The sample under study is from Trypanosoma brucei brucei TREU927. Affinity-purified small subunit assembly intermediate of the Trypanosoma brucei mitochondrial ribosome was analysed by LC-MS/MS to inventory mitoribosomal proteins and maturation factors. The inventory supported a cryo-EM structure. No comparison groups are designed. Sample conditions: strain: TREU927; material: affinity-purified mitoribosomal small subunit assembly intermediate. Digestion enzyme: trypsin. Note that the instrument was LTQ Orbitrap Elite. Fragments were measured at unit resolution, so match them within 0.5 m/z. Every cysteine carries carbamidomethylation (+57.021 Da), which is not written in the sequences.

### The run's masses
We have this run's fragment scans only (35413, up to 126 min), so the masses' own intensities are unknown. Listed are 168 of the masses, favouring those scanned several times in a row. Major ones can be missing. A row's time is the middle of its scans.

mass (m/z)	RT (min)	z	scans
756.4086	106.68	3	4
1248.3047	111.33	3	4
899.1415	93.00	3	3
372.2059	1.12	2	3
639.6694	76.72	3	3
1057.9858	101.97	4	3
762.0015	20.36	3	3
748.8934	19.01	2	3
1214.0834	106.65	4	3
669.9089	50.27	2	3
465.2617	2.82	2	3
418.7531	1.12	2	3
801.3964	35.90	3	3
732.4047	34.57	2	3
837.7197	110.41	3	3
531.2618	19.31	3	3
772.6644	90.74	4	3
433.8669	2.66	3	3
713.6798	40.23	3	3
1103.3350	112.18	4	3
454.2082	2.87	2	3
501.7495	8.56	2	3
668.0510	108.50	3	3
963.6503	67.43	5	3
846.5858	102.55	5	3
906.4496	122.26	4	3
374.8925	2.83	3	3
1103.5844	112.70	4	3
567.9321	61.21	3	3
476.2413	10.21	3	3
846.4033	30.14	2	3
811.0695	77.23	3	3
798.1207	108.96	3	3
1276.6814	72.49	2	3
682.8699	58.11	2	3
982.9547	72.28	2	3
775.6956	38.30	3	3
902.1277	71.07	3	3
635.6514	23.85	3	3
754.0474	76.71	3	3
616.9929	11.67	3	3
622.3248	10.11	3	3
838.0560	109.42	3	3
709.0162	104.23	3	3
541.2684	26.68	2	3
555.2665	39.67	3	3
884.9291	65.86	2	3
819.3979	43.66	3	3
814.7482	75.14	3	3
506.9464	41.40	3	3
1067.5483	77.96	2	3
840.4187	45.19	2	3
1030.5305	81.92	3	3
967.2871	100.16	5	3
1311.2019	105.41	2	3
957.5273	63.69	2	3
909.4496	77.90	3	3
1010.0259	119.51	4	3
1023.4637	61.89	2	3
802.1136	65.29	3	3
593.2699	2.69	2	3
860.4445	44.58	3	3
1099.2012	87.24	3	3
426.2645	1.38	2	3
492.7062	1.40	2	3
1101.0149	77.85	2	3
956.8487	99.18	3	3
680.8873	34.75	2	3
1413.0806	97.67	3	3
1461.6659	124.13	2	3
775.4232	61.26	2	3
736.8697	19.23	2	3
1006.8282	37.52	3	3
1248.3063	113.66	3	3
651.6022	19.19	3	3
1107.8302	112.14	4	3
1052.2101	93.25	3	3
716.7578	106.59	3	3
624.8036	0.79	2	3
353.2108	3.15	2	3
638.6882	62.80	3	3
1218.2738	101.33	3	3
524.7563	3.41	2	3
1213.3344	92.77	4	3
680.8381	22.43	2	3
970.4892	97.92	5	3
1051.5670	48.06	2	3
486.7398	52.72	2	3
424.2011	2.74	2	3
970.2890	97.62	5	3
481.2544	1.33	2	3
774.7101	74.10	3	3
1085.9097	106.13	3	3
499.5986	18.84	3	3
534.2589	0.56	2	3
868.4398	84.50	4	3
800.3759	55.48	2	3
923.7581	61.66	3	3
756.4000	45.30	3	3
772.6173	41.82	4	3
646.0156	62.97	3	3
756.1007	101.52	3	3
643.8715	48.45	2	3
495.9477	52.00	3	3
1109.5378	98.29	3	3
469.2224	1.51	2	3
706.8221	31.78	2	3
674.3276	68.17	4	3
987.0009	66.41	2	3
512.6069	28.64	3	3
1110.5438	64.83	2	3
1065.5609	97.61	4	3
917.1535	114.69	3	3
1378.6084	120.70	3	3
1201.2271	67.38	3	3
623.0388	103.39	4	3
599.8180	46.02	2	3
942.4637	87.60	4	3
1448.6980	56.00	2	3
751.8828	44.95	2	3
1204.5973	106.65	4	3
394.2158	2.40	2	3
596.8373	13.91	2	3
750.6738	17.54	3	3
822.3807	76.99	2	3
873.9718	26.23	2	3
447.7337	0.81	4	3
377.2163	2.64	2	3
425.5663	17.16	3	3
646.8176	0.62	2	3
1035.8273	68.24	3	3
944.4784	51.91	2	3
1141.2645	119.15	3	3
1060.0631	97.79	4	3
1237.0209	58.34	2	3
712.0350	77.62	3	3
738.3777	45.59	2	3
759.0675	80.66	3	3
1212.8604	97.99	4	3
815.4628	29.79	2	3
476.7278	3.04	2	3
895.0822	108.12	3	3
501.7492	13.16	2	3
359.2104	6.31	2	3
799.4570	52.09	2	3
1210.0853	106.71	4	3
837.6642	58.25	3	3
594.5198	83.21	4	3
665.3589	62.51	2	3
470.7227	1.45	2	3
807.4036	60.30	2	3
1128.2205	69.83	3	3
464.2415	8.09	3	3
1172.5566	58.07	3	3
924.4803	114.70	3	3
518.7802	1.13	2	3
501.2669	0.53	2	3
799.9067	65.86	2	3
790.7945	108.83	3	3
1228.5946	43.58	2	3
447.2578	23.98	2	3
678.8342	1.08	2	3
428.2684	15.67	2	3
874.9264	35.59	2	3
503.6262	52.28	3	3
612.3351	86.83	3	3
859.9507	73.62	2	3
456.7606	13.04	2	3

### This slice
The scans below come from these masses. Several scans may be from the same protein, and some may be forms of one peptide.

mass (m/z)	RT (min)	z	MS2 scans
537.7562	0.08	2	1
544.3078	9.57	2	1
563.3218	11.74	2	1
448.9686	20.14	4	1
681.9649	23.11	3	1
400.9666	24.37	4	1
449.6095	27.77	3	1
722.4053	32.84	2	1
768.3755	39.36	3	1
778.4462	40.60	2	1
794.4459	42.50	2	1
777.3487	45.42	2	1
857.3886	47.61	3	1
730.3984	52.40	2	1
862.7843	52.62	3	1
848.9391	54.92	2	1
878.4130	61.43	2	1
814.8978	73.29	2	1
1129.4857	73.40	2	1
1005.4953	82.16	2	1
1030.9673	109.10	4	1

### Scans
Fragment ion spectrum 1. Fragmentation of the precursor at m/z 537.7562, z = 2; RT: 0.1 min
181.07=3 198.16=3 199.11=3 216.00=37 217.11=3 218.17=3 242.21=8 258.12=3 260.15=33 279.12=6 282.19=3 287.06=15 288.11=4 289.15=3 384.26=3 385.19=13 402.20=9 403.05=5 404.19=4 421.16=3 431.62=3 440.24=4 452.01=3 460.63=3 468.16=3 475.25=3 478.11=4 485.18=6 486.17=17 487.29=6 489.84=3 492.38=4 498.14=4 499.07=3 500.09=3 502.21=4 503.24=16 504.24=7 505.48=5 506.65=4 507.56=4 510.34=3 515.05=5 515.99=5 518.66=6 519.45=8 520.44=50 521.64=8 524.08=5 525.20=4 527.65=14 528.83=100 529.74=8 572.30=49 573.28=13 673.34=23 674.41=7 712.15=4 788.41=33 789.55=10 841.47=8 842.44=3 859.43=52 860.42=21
ID: TNADTPADAAK, 0.99
Source protein: Pyruvate, phosphate dikinase (Tb11.02.4150, Q385E1)
Peak labels:
218.17	y2
289.15	y3
404.19	y4
572.30	y6
673.34	y7
788.41	y8
859.43	y9
216.00	b2
287.06	b3
402.20	b4
503.24	b5
841.47	y9-H2O
198.16	b2-H2O
385.19	b4-NH3
485.18	b5-H2O
486.17	b5-NH3
528.83	precursor-H2O 2+
504.24	b5 M+1
573.28	y6 M+1
674.41	y7 M+1
789.55	y8 M+1
860.42	y9 M+1

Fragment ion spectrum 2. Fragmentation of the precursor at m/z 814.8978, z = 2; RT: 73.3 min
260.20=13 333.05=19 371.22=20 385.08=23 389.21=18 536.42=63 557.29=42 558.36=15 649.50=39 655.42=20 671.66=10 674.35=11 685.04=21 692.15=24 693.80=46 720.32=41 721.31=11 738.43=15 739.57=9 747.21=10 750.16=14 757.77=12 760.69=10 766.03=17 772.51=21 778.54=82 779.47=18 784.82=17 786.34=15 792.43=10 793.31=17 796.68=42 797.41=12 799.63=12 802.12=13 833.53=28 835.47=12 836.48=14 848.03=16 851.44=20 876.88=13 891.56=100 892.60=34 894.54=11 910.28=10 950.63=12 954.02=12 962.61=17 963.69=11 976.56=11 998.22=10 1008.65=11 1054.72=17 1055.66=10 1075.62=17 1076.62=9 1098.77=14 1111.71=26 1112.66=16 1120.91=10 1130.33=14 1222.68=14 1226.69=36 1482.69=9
ID: ELCDGYLELFELK, 0.99
Source protein: Pyruvate, phosphate dikinase (Tb11.02.4150, Q385E1)
Peak labels:
260.20	y2
389.21	y3
536.42	y4
649.50	y5
778.54	y6
891.56	y7
1054.72	y8
1111.71	y9
1226.69	y10
693.80	y11 2+
738.43	b6
851.44	b7
1482.69	b12
557.29	b5-H2O
720.32	b6-H2O
1075.62	b9-H2O
1222.68	b10-H2O
558.36	b5-H2O M+1
721.31	b6-H2O M+1
739.57	b6 M+1
779.47	y6 M+1
892.60	y7 M+1
1055.66	y8 M+1
1076.62	b9-H2O M+1
1112.66	y9 M+1

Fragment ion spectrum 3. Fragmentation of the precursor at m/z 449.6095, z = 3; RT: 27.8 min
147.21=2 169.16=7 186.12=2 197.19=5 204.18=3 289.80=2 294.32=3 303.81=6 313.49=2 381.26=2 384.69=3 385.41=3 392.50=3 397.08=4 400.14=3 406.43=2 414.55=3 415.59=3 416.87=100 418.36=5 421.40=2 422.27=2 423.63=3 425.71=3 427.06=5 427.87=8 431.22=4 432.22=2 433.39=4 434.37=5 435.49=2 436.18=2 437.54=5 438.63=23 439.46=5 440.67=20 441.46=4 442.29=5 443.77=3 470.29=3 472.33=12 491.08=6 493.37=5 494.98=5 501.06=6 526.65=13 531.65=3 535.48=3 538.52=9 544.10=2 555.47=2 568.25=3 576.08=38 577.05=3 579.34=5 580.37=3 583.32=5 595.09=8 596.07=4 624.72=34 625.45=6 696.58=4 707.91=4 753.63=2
ID: VPVAIVAAAHASIK, 0.99
Source protein: Pyruvate, phosphate dikinase (Tb11.02.4150, Q385E1)
Peak labels:
147.21	y1
418.36	y4
555.47	y5
526.65	y11 2+
576.08	y12 2+
624.72	y13 2+
416.87	y13 3+
197.19	b2
579.34	b6
169.16	a2
580.37	b6 M+1

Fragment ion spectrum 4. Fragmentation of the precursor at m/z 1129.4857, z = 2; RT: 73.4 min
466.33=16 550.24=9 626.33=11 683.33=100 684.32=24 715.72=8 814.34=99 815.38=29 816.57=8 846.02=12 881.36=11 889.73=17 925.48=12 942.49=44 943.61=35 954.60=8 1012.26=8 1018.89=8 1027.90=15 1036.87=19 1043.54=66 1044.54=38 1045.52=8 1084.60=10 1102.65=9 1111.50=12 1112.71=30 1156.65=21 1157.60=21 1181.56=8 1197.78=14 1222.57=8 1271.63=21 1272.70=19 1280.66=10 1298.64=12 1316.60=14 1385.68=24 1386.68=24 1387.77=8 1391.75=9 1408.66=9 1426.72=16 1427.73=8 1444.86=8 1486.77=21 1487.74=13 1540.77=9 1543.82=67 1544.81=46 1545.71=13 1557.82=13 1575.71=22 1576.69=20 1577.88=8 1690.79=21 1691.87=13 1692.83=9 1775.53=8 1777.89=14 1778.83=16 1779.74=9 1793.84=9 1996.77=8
ID: ADFFSFGTNDLTQMGCGFSR, 0.99
Source protein: Pyruvate, phosphate dikinase (Tb11.02.4150, Q385E1)
Peak labels:
466.33	y4
626.33	y5
683.33	y6
814.34	y7
942.49	y8
1043.54	y9
1156.65	y10
1271.63	y11
1385.68	y12
1486.77	y13
1543.82	y14
1690.79	y15
846.02	y15 2+
1777.89	y16
889.73	y16 2+
1036.87	y18 2+
1102.65	b10
1316.60	b12
1444.86	b13
1575.71	b14
1996.77	b18
925.48	y8-NH3
550.24	b5-H2O
1084.60	b10-H2O
1298.64	b12-H2O
1426.72	b13-H2O
1557.82	b14-H2O
684.32	y6 M+1
815.38	y7 M+1
1044.54	y9 M+1
1272.70	y11 M+1
1386.68	y12 M+1
1487.74	y13 M+1
1544.81	y14 M+1
1576.69	b14 M+1
1691.87	y15 M+1
1778.83	y16 M+1

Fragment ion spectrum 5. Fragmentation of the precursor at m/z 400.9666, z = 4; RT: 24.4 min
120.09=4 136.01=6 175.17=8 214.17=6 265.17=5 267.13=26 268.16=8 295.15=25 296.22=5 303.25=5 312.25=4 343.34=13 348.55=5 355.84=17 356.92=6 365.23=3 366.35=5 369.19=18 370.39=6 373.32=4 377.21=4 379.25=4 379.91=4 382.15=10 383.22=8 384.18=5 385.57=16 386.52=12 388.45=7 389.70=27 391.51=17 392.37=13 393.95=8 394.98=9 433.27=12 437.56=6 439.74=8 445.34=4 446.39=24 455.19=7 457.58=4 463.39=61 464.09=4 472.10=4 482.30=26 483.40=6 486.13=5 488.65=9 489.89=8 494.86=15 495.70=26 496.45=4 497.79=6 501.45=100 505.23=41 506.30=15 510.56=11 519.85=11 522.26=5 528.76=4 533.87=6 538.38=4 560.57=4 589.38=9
ID: VNALHELNPMLGHR, 0.99
Source protein: Pyruvate, phosphate dikinase (Tb11.02.4150, Q385E1)
Peak labels:
175.17	y1
312.25	y2
369.19	y3
482.30	y4
355.84	y6 2+
439.74	y11 3+
463.39	y12 3+
501.45	y13 3+
214.17	b2
389.70	b7 2+
446.39	b8 2+
494.86	b9 2+
295.15	y2-NH3
267.13	b3-H2O
370.39	y3 M+1
483.40	y4 M+1

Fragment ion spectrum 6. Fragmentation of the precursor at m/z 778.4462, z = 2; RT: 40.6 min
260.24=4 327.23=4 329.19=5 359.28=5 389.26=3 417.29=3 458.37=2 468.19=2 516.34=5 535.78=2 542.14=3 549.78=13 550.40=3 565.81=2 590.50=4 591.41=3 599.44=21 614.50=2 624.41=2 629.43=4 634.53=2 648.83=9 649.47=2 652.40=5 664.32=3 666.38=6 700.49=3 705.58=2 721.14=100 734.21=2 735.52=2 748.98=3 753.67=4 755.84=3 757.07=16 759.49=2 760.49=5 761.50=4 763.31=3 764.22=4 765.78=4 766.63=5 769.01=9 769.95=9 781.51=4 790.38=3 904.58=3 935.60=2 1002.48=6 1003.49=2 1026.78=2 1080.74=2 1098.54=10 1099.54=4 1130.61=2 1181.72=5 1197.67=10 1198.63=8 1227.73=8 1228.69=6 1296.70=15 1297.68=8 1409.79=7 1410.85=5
ID: N(deam)GRPIIEPGYVVIK, 0.99
Source protein: C2 domain-containing protein (Tb04.29M18.770, Q583I5)
Peak labels:
260.24	y2
359.28	y3
458.37	y4
904.58	y8
1130.61	y10
565.81	y10 2+
1227.73	y11
721.14	y13 2+
329.19	b3
652.40	b6
781.51	b7
935.60	b9
1098.54	b10
549.78	b10 2+
1197.67	b11
599.44	b11 2+
1296.70	b12
648.83	b12 2+
1409.79	b13
624.41	a6
1099.54	b10 M+1
1198.63	b11 M+1
1228.69	y11 M+1
1297.68	b12 M+1
1410.85	b13 M+1

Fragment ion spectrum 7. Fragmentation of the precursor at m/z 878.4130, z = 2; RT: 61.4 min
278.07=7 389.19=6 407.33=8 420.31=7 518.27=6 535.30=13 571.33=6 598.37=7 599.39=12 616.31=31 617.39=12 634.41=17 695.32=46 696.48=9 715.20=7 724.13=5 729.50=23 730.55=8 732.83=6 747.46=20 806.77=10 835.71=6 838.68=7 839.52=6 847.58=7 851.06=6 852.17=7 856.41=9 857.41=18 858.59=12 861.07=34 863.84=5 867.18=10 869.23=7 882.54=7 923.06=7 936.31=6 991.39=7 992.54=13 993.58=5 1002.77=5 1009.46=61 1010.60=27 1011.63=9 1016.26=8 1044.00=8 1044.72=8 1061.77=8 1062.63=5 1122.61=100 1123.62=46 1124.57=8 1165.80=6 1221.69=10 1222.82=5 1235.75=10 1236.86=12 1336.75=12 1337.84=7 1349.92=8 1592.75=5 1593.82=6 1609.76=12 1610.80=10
ID: GSFQTILQWCQEMK, 0.99
Source protein: Pyruvate, phosphate dikinase (Tb11.02.4150, Q385E1)
Peak labels:
407.33	y3
535.30	y4
695.32	y5
1009.46	y7
1122.61	y8
1235.75	y9
1336.75	y10
732.83	y11 2+
806.77	y12 2+
420.31	b4
634.41	b6
747.46	b7
1061.77	b9
1221.69	b10
1609.76	b13
389.19	y3-H2O
518.27	y4-NH3
991.39	y7-H2O
992.54	y7-NH3
1593.82	y12-H2O
616.31	b6-H2O
729.50	b7-H2O
857.41	b8-H2O
1044.72	b9-NH3
1592.75	b13-NH3
847.58	a8
696.48	y5 M+1
730.55	b7-H2O M+1
858.59	b8-H2O M+1
993.58	y7-NH3 M+1
1010.60	y7 M+1
1062.63	b9 M+1
1123.62	y8 M+1
1222.82	b10 M+1
1337.84	y10 M+1
1610.80	b13 M+1

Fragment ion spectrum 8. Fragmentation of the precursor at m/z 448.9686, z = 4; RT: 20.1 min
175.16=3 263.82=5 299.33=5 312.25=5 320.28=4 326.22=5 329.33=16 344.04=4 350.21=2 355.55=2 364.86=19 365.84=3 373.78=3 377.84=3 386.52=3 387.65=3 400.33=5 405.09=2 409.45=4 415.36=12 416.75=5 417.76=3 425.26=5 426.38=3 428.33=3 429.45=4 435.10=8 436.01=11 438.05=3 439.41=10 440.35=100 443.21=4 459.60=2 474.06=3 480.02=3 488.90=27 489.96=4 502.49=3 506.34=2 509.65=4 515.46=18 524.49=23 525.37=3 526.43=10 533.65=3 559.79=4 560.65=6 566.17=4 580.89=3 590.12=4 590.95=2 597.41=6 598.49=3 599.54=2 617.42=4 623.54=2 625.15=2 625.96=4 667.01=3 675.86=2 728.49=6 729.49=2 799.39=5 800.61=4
ID: EHHVGDAAFTMATLHR, 0.99
Source protein: C2 domain-containing protein (Tb04.29M18.770, Q583I5)
Peak labels:
175.16	y1
312.25	y2
526.43	y4
597.41	y5
415.36	y7 2+
488.90	y8 2+
515.46	y9-H2O 2+
329.33	b6-H2O 2+
364.86	y6 2+ or b7-H2O 2+
524.49	y9 2+ or b10-H2O 2+
598.49	y5 M+1

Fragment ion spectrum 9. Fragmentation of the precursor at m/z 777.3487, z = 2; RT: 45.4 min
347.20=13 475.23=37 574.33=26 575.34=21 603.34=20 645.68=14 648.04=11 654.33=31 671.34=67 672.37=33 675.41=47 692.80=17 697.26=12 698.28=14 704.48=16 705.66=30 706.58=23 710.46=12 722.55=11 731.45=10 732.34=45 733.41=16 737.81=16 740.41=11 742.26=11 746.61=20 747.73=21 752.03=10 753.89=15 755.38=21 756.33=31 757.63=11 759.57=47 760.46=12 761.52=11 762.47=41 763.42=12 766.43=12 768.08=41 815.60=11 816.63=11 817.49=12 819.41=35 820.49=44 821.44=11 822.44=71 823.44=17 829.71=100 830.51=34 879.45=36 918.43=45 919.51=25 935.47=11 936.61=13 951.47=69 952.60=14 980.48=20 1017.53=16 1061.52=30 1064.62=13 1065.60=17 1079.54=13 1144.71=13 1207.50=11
ID: DMQDLEFTVQDGR, 0.99
Source protein: Pyruvate, phosphate dikinase (Tb11.02.4150, Q385E1)
Peak labels:
475.23	y4
574.33	y5
675.41	y6
822.44	y7
951.47	y8
1064.62	y9
654.33	y11 2+
603.34	b5
732.34	b6
879.45	b7
980.48	b8
1079.54	b9
1207.50	b10
1061.52	b9-H2O
347.20	y3 or a3
768.08	precursor-H2O 2+
733.41	b6 M+1
823.44	y7 M+1
952.60	y8 M+1

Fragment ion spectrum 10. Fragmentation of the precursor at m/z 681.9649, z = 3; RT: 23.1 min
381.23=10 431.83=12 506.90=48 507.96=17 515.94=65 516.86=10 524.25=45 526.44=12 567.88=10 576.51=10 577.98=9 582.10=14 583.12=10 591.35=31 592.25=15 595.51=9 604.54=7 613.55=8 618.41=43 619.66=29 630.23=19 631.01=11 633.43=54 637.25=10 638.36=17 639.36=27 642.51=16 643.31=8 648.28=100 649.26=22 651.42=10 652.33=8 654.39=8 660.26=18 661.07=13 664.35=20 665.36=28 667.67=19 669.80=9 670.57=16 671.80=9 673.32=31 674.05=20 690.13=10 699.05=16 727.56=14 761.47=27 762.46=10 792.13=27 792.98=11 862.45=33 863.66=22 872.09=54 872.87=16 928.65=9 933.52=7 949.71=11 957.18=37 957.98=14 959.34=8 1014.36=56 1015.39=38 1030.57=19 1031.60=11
ID: MGICGEHGGDPATIGFCHK, 0.99
Source protein: Pyruvate, phosphate dikinase (Tb11.02.4150, Q385E1)
Peak labels:
591.35	y4
761.47	y6
381.23	y6 2+
862.45	y7
933.52	y8
1030.57	y9
515.94	y9 2+
872.09	y16 2+
928.65	y17 2+
957.18	y18 2+
1014.36	b10
642.51	b13 2+
727.56	b15 2+
949.71	b18 2+
633.43	b18 3+ or b13-H2O 2+
648.28	y5 or b6
699.05	y13 2+ or b14 2+
792.13	y15 2+ or b16-H2O 2+
592.25	y4 M+1
762.46	y6 M+1
1015.39	b10 M+1
1031.60	y9 M+1

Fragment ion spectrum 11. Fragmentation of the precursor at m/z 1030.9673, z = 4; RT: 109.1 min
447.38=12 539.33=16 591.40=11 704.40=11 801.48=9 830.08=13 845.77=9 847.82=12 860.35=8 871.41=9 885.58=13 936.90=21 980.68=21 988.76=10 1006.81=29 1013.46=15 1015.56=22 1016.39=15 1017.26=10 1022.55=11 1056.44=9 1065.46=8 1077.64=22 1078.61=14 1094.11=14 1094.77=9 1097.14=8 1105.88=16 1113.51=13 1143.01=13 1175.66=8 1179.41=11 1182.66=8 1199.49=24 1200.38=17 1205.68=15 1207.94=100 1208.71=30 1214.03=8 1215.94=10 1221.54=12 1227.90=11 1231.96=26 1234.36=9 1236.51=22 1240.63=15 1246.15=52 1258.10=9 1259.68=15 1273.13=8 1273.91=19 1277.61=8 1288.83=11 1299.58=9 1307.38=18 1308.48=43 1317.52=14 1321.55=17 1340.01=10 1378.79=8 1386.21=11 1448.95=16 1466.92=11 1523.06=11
ID: no confident match

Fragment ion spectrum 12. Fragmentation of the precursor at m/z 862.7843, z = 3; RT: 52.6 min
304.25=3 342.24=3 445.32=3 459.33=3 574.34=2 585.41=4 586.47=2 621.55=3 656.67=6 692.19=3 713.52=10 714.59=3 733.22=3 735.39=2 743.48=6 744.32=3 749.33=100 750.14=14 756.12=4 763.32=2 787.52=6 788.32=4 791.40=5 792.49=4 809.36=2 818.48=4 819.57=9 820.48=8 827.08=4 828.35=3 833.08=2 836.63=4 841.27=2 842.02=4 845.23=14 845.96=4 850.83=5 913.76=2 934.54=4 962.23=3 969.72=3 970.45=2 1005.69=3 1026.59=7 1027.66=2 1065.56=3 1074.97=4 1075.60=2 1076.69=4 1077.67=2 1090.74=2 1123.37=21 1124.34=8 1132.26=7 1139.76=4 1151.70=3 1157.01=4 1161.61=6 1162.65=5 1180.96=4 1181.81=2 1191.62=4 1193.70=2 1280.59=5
ID: LLDPPLHEFVPHDAAAQFELAQK, 0.99
Source protein: Pyruvate, phosphate dikinase (Tb11.02.4150, Q385E1)
Peak labels:
459.33	y4
735.39	y6
934.54	y8
1076.69	y10
1191.62	y11
713.52	y13 2+
836.63	y15 2+
969.72	y17 2+
1123.37	y20 2+
749.33	y20 3+
342.24	b3
1161.61	b10
791.40	b14 2+
827.08	b15 2+
819.57	y22-NH3 3+ or y22-H2O 3+
1077.67	y10 M+1
1162.65	b10 M+1

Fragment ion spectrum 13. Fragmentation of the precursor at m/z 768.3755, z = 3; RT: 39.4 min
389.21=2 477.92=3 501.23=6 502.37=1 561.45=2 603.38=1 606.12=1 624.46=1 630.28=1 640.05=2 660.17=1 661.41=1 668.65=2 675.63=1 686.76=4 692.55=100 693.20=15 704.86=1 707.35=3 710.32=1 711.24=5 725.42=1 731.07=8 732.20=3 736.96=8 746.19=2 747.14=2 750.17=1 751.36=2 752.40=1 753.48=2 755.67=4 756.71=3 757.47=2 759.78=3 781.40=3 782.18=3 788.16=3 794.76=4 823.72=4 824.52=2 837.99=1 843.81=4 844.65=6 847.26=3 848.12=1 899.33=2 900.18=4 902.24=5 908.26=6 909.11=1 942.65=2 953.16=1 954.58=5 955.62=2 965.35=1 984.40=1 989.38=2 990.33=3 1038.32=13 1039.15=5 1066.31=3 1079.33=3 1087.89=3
ID: IDPYQVDHLMHPNLEPGAEK, 0.99
Source protein: Pyruvate, phosphate dikinase (Tb11.02.4150, Q385E1)
Peak labels:
501.23	y5
954.58	y9
736.96	y13 2+
1038.32	y18 2+
692.55	y18 3+
731.07	y19 3+
502.37	y5 M+1
955.62	y9 M+1

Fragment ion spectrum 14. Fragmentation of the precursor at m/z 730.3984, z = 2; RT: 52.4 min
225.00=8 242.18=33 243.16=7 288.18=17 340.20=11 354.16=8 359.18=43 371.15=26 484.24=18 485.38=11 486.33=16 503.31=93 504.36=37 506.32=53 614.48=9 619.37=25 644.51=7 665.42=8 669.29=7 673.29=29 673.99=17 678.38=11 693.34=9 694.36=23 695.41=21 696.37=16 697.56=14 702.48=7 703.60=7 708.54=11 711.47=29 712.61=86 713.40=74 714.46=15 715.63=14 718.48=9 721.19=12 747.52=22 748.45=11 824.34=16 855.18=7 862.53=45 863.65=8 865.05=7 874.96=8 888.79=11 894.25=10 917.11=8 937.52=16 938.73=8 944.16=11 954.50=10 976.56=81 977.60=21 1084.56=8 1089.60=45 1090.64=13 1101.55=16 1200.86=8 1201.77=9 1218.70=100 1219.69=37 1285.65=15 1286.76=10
ID: LQELNDQLFALR, 0.99
Source protein: C2 domain-containing protein (Tb04.29M18.770, Q583I5)
Peak labels:
288.18	y2
359.18	y3
506.32	y4
619.37	y5
747.52	y6
862.53	y7
976.56	y8
1089.60	y9
1218.70	y10
673.99	y11 2+
242.18	b2
371.15	b3
484.24	b4
954.50	b8
1101.55	b9
1285.65	b11
225.00	b2-NH3
354.16	b3-NH3
824.34	b7-NH3
937.52	b8-NH3
1084.56	b9-NH3
748.45	y6 M+1
863.65	y7 M+1
977.60	y8 M+1
1090.64	y9 M+1
1219.69	y10 M+1
1286.76	b11 M+1

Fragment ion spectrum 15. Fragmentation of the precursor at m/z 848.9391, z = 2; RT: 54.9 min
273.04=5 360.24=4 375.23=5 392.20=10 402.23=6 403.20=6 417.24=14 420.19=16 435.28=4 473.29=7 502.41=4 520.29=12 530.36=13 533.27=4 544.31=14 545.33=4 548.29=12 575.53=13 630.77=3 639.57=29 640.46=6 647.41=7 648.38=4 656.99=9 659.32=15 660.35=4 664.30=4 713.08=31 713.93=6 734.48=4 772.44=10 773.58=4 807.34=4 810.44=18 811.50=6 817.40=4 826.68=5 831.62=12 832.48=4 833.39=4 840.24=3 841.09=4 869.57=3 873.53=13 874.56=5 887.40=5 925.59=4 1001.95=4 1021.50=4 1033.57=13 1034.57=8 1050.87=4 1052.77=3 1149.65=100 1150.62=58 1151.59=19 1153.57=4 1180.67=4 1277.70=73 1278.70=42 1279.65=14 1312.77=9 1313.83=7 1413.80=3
ID: LGITYPEIYNMQVR, 0.99
Source protein: Pyruvate, phosphate dikinase (Tb11.02.4150, Q385E1)
Peak labels:
402.23	y3
533.27	y4
647.41	y5
810.44	y6
1149.65	y9
575.53	y9 2+
1312.77	y10
656.99	y10 2+
1413.80	y11
548.29	b5
887.40	b8
530.36	b5-H2O
869.57	b8-H2O
1277.70	b11-H2O
520.29	a5
811.50	y6 M+1
1150.62	y9 M+1
1278.70	b11-H2O M+1
1313.83	y10 M+1

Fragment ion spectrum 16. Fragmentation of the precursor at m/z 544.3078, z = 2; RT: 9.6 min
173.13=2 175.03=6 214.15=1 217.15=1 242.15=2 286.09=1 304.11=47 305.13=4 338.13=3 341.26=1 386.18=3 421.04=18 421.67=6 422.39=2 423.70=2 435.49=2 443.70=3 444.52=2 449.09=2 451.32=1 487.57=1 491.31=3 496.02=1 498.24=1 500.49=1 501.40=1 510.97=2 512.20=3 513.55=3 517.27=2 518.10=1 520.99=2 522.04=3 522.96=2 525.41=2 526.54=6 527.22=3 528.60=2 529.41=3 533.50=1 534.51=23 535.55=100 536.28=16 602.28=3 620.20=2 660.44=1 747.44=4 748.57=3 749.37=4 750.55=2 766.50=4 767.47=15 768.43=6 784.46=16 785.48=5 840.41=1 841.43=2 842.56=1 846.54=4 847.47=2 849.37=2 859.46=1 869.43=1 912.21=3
ID: QLVSIKDER, 0.95
Source protein: C2 domain-containing protein (Tb04.29M18.770, Q583I5)
Peak labels:
175.03	y1
304.11	y2
747.44	y6
846.54	y7
423.70	y7 2+
784.46	b7
529.41	y4-H2O
766.50	b7-H2O
767.47	b7-NH3
535.55	precursor-H2O 2+
536.28	precursor-NH3 2+
768.43	b7-NH3 M+1
785.48	b7 M+1
847.47	y7 M+1

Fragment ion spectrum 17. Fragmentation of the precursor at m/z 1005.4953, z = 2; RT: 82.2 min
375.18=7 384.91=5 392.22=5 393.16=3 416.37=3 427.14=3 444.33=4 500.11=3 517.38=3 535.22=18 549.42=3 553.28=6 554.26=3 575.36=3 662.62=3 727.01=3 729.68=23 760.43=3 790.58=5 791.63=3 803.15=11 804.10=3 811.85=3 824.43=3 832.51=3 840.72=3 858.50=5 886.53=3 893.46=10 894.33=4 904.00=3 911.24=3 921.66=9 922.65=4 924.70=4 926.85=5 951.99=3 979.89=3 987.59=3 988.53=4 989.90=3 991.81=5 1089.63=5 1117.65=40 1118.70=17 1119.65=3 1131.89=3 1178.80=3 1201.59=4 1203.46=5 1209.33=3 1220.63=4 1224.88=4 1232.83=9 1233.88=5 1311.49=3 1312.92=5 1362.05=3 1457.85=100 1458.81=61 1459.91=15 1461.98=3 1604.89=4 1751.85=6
ID: TGCSFPQDPVMQLFAAIK, 0.99
Source protein: Pyruvate, phosphate dikinase (Tb11.02.4150, Q385E1)
Peak labels:
549.42	y5
662.62	y6
790.58	y7
921.66	y8
1117.65	y10
1232.83	y11
1457.85	y13
729.68	y13 2+
1604.89	y14
803.15	y14 2+
553.28	b5
893.46	b8
1089.63	b10
1220.63	b11
535.22	b5-H2O
760.43	b7-H2O
791.63	y7 M+1
894.33	b8 M+1
922.65	y8 M+1
1118.70	y10 M+1
1233.88	y11 M+1
1458.81	y13 M+1

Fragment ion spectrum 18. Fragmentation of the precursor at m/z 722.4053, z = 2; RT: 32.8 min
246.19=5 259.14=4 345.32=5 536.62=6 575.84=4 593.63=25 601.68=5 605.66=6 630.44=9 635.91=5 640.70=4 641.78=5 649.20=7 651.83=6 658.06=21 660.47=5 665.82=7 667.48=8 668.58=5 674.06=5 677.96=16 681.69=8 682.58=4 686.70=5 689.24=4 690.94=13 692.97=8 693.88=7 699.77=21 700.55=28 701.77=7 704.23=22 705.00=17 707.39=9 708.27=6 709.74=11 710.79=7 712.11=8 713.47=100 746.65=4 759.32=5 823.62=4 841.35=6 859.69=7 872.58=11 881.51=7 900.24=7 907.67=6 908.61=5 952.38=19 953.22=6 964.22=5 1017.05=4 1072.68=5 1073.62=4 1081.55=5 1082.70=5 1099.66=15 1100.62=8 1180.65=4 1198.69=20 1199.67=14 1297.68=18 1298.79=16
ID: EELSLIREEVVK, 0.98
Source protein: Pyruvate, phosphate dikinase (Tb11.02.4150, Q385E1)
Peak labels:
246.19	y2
345.32	y3
872.58	y7
1072.68	y9
593.63	y10 2+
658.06	y11 2+
259.14	b2
841.35	b7
1099.66	b9
1198.69	b10
1297.68	b11
667.48	b6-H2O
823.62	b7-H2O
952.38	b8-H2O
1081.55	b9-H2O
1180.65	b10-H2O
713.47	precursor-H2O 2+
953.22	b8-H2O M+1
1100.62	b9 M+1
1199.67	b10 M+1
1298.79	b11 M+1

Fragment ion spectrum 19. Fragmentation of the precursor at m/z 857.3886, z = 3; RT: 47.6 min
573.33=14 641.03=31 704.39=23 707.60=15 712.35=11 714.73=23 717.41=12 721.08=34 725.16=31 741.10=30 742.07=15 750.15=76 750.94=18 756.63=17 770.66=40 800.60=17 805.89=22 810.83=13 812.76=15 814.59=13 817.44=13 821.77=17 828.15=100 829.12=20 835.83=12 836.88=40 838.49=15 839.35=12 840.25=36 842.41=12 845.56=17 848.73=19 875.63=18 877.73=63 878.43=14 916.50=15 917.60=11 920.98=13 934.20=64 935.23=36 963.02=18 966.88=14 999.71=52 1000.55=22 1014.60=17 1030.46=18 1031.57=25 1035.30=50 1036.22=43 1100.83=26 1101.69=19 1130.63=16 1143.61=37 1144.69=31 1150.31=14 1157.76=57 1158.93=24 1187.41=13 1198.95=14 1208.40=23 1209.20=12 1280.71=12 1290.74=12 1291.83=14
ID: RVEMNSPESLHCVDVLMAMNTH, 0.99
Source protein: C2 domain-containing protein (Tb04.29M18.770, Q583I5)
Peak labels:
573.33	y5
704.39	y6
817.44	y7
916.50	y8
1031.57	y9
1130.63	y10
1290.74	y11
714.73	y12 2+
717.41	b6
1030.46	b9
1143.61	b10
1280.71	b11
641.03	b11 2+
721.08	b12 2+
770.66	b13 2+
828.15	b14 2+
877.73	b15 2+
934.20	b16 2+
999.71	b17 2+
1035.30	b18 2+
1100.83	b19 2+
1157.76	b20 2+
1208.40	b21 2+
814.59	y14 2+ or b7
1144.69	b10 M+1

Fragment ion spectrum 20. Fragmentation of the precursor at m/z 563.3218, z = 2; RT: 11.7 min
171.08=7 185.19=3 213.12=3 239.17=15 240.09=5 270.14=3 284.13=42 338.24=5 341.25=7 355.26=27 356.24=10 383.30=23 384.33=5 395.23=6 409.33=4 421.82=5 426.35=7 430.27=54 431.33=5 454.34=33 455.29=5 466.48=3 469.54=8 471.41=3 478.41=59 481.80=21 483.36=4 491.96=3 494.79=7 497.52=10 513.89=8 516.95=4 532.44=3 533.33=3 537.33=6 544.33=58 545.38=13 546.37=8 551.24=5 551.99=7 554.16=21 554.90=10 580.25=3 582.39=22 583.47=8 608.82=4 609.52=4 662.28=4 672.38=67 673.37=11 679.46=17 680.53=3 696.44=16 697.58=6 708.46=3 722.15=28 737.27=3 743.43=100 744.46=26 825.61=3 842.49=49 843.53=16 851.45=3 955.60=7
ID: VAIVAQNPGTR, 0.99
Source protein: C2 domain-containing protein (Tb04.29M18.770, Q583I5)
Peak labels:
430.27	y4
544.33	y5
672.38	y6
743.43	y7
842.49	y8
421.82	y8 2+
955.60	y9
478.41	y9 2+
513.89	y10 2+
171.08	b2
284.13	b3
383.30	b4
454.34	b5
582.39	b6
696.44	b7
469.54	y9-H2O 2+
679.46	b7-NH3
355.26	a4
426.35	a5
554.16	precursor-H2O 2+
384.33	b4 M+1
431.33	y4 M+1
455.29	b5 M+1
545.38	y5 M+1
583.47	b6 M+1
673.37	y6 M+1
680.53	b7-NH3 M+1
697.58	b7 M+1
744.46	y7 M+1
843.53	y8 M+1

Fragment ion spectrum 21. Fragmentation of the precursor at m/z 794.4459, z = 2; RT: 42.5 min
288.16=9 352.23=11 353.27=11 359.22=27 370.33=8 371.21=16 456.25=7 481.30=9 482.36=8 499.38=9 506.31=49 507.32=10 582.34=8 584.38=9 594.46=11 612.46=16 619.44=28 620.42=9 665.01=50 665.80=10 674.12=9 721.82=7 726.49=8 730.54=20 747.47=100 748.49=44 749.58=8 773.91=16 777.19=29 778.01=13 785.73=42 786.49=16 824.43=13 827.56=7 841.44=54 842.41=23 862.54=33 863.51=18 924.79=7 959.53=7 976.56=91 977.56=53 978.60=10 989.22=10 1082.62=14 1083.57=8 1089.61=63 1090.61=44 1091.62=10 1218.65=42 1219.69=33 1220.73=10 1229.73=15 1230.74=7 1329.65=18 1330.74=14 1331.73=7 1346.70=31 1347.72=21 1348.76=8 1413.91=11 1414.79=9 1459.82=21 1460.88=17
Relative to scan 14, this peptide measures about 128.10 Da heavier. Recurring here: scan 14's y4, y5, y6, y7, y8, y9, y10 and y11 2+. Moved by the same mass: scan 14's b2 to 370.33 (b3 here), b3 to 499.38 (b4 here), b4 to 612.46 (b5 here), b8 to 1082.62 (b9 here), b9 to 1229.73 (b10 here).
ID: KLQELNDQLFALR, 0.99
Source protein: C2 domain-containing protein (Tb04.29M18.770, Q583I5)
Peak labels:
288.16	y2
359.22	y3
506.31	y4
619.44	y5
747.47	y6
862.54	y7
976.56	y8
1089.61	y9
1218.65	y10
1346.70	y11
674.12	y11 2+
1459.82	y12
730.54	y12 2+
370.33	b3
499.38	b4
612.46	b5
726.49	b6
841.44	b7
1082.62	b9
1229.73	b10
1413.91	b12
959.53	y8-NH3
1329.65	y11-NH3
665.01	y11-H2O 2+
352.23	b3-H2O
353.27	b3-NH3
481.30	b4-H2O
594.46	b5-H2O
824.43	b7-NH3
584.38	a5
785.73	precursor-H2O 2+
507.32	y4 M+1
620.42	y5 M+1
748.49	y6 M+1
842.41	b7 M+1
863.51	y7 M+1
977.56	y8 M+1
1083.57	b9 M+1
1090.61	y9 M+1
1219.69	y10 M+1
1230.74	b10 M+1
1330.74	y11-NH3 M+1
1347.72	y11 M+1
1414.79	b12 M+1
1460.88	y12 M+1

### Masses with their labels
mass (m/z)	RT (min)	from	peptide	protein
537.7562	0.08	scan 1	TNADTPADAAK	Pyruvate, phosphate dikinase (Q385E1)
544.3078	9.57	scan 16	QLVSIKDER	Tb04.29M18.770
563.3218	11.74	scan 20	VAIVAQNPGTR	Tb04.29M18.770
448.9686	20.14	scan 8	EHHVGDAAFTMATLHR	Tb04.29M18.770
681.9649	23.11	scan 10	MGICGEHGGDPATIGFCHK	Pyruvate, phosphate dikinase (Q385E1)
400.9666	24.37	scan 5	VNALHELNPMLGHR	Pyruvate, phosphate dikinase (Q385E1)
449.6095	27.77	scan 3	VPVAIVAAAHASIK	Pyruvate, phosphate dikinase (Q385E1)
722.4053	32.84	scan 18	EELSLIREEVVK	Pyruvate, phosphate dikinase (Q385E1)
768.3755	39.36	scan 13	IDPYQVDHLMHPNLEPGAEK	Pyruvate, phosphate dikinase (Q385E1)
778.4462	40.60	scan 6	N(deam)GRPIIEPGYVVIK	Tb04.29M18.770
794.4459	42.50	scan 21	KLQELNDQLFALR	Tb04.29M18.770
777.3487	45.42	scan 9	DMQDLEFTVQDGR	Pyruvate, phosphate dikinase (Q385E1)
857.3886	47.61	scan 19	RVEMNSPESLHCVDVLMAMNTH	Tb04.29M18.770
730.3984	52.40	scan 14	LQELNDQLFALR	Tb04.29M18.770
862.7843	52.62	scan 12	LLDPPLHEFVPHDAAAQFELAQK	Pyruvate, phosphate dikinase (Q385E1)
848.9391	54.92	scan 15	LGITYPEIYNMQVR	Pyruvate, phosphate dikinase (Q385E1)
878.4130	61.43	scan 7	GSFQTILQWCQEMK	Pyruvate, phosphate dikinase (Q385E1)
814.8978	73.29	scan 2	ELCDGYLELFELK	Pyruvate, phosphate dikinase (Q385E1)
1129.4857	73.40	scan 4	ADFFSFGTNDLTQMGCGFSR	Pyruvate, phosphate dikinase (Q385E1)
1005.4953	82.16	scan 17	TGCSFPQDPVMQLFAAIK	Pyruvate, phosphate dikinase (Q385E1)
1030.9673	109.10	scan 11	unlabelled	-

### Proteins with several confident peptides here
- Scans 1, 2, 3, 4, 5, 7, 9, 10, 12, 13, 15, 17 and 18: 13 peptides of Pyruvate, phosphate dikinase (Tb11.02.4150, Q385E1). These scans cover residues 184-214, 346-358, 396-415, 545-558, 564-574, 644-666, 678-691, 695-708, 737-748, 785-804, 853-871 and 884-897 of its 913 residues.
- Scans 6, 8, 14, 16, 19, 20 and 21: 7 peptides of C2 domain-containing protein (Tb04.29M18.770, Q583I5). These scans cover residues 656-668, 677-685, 748-761, 812-827, 834-844 and 885-906 of its 906 residues.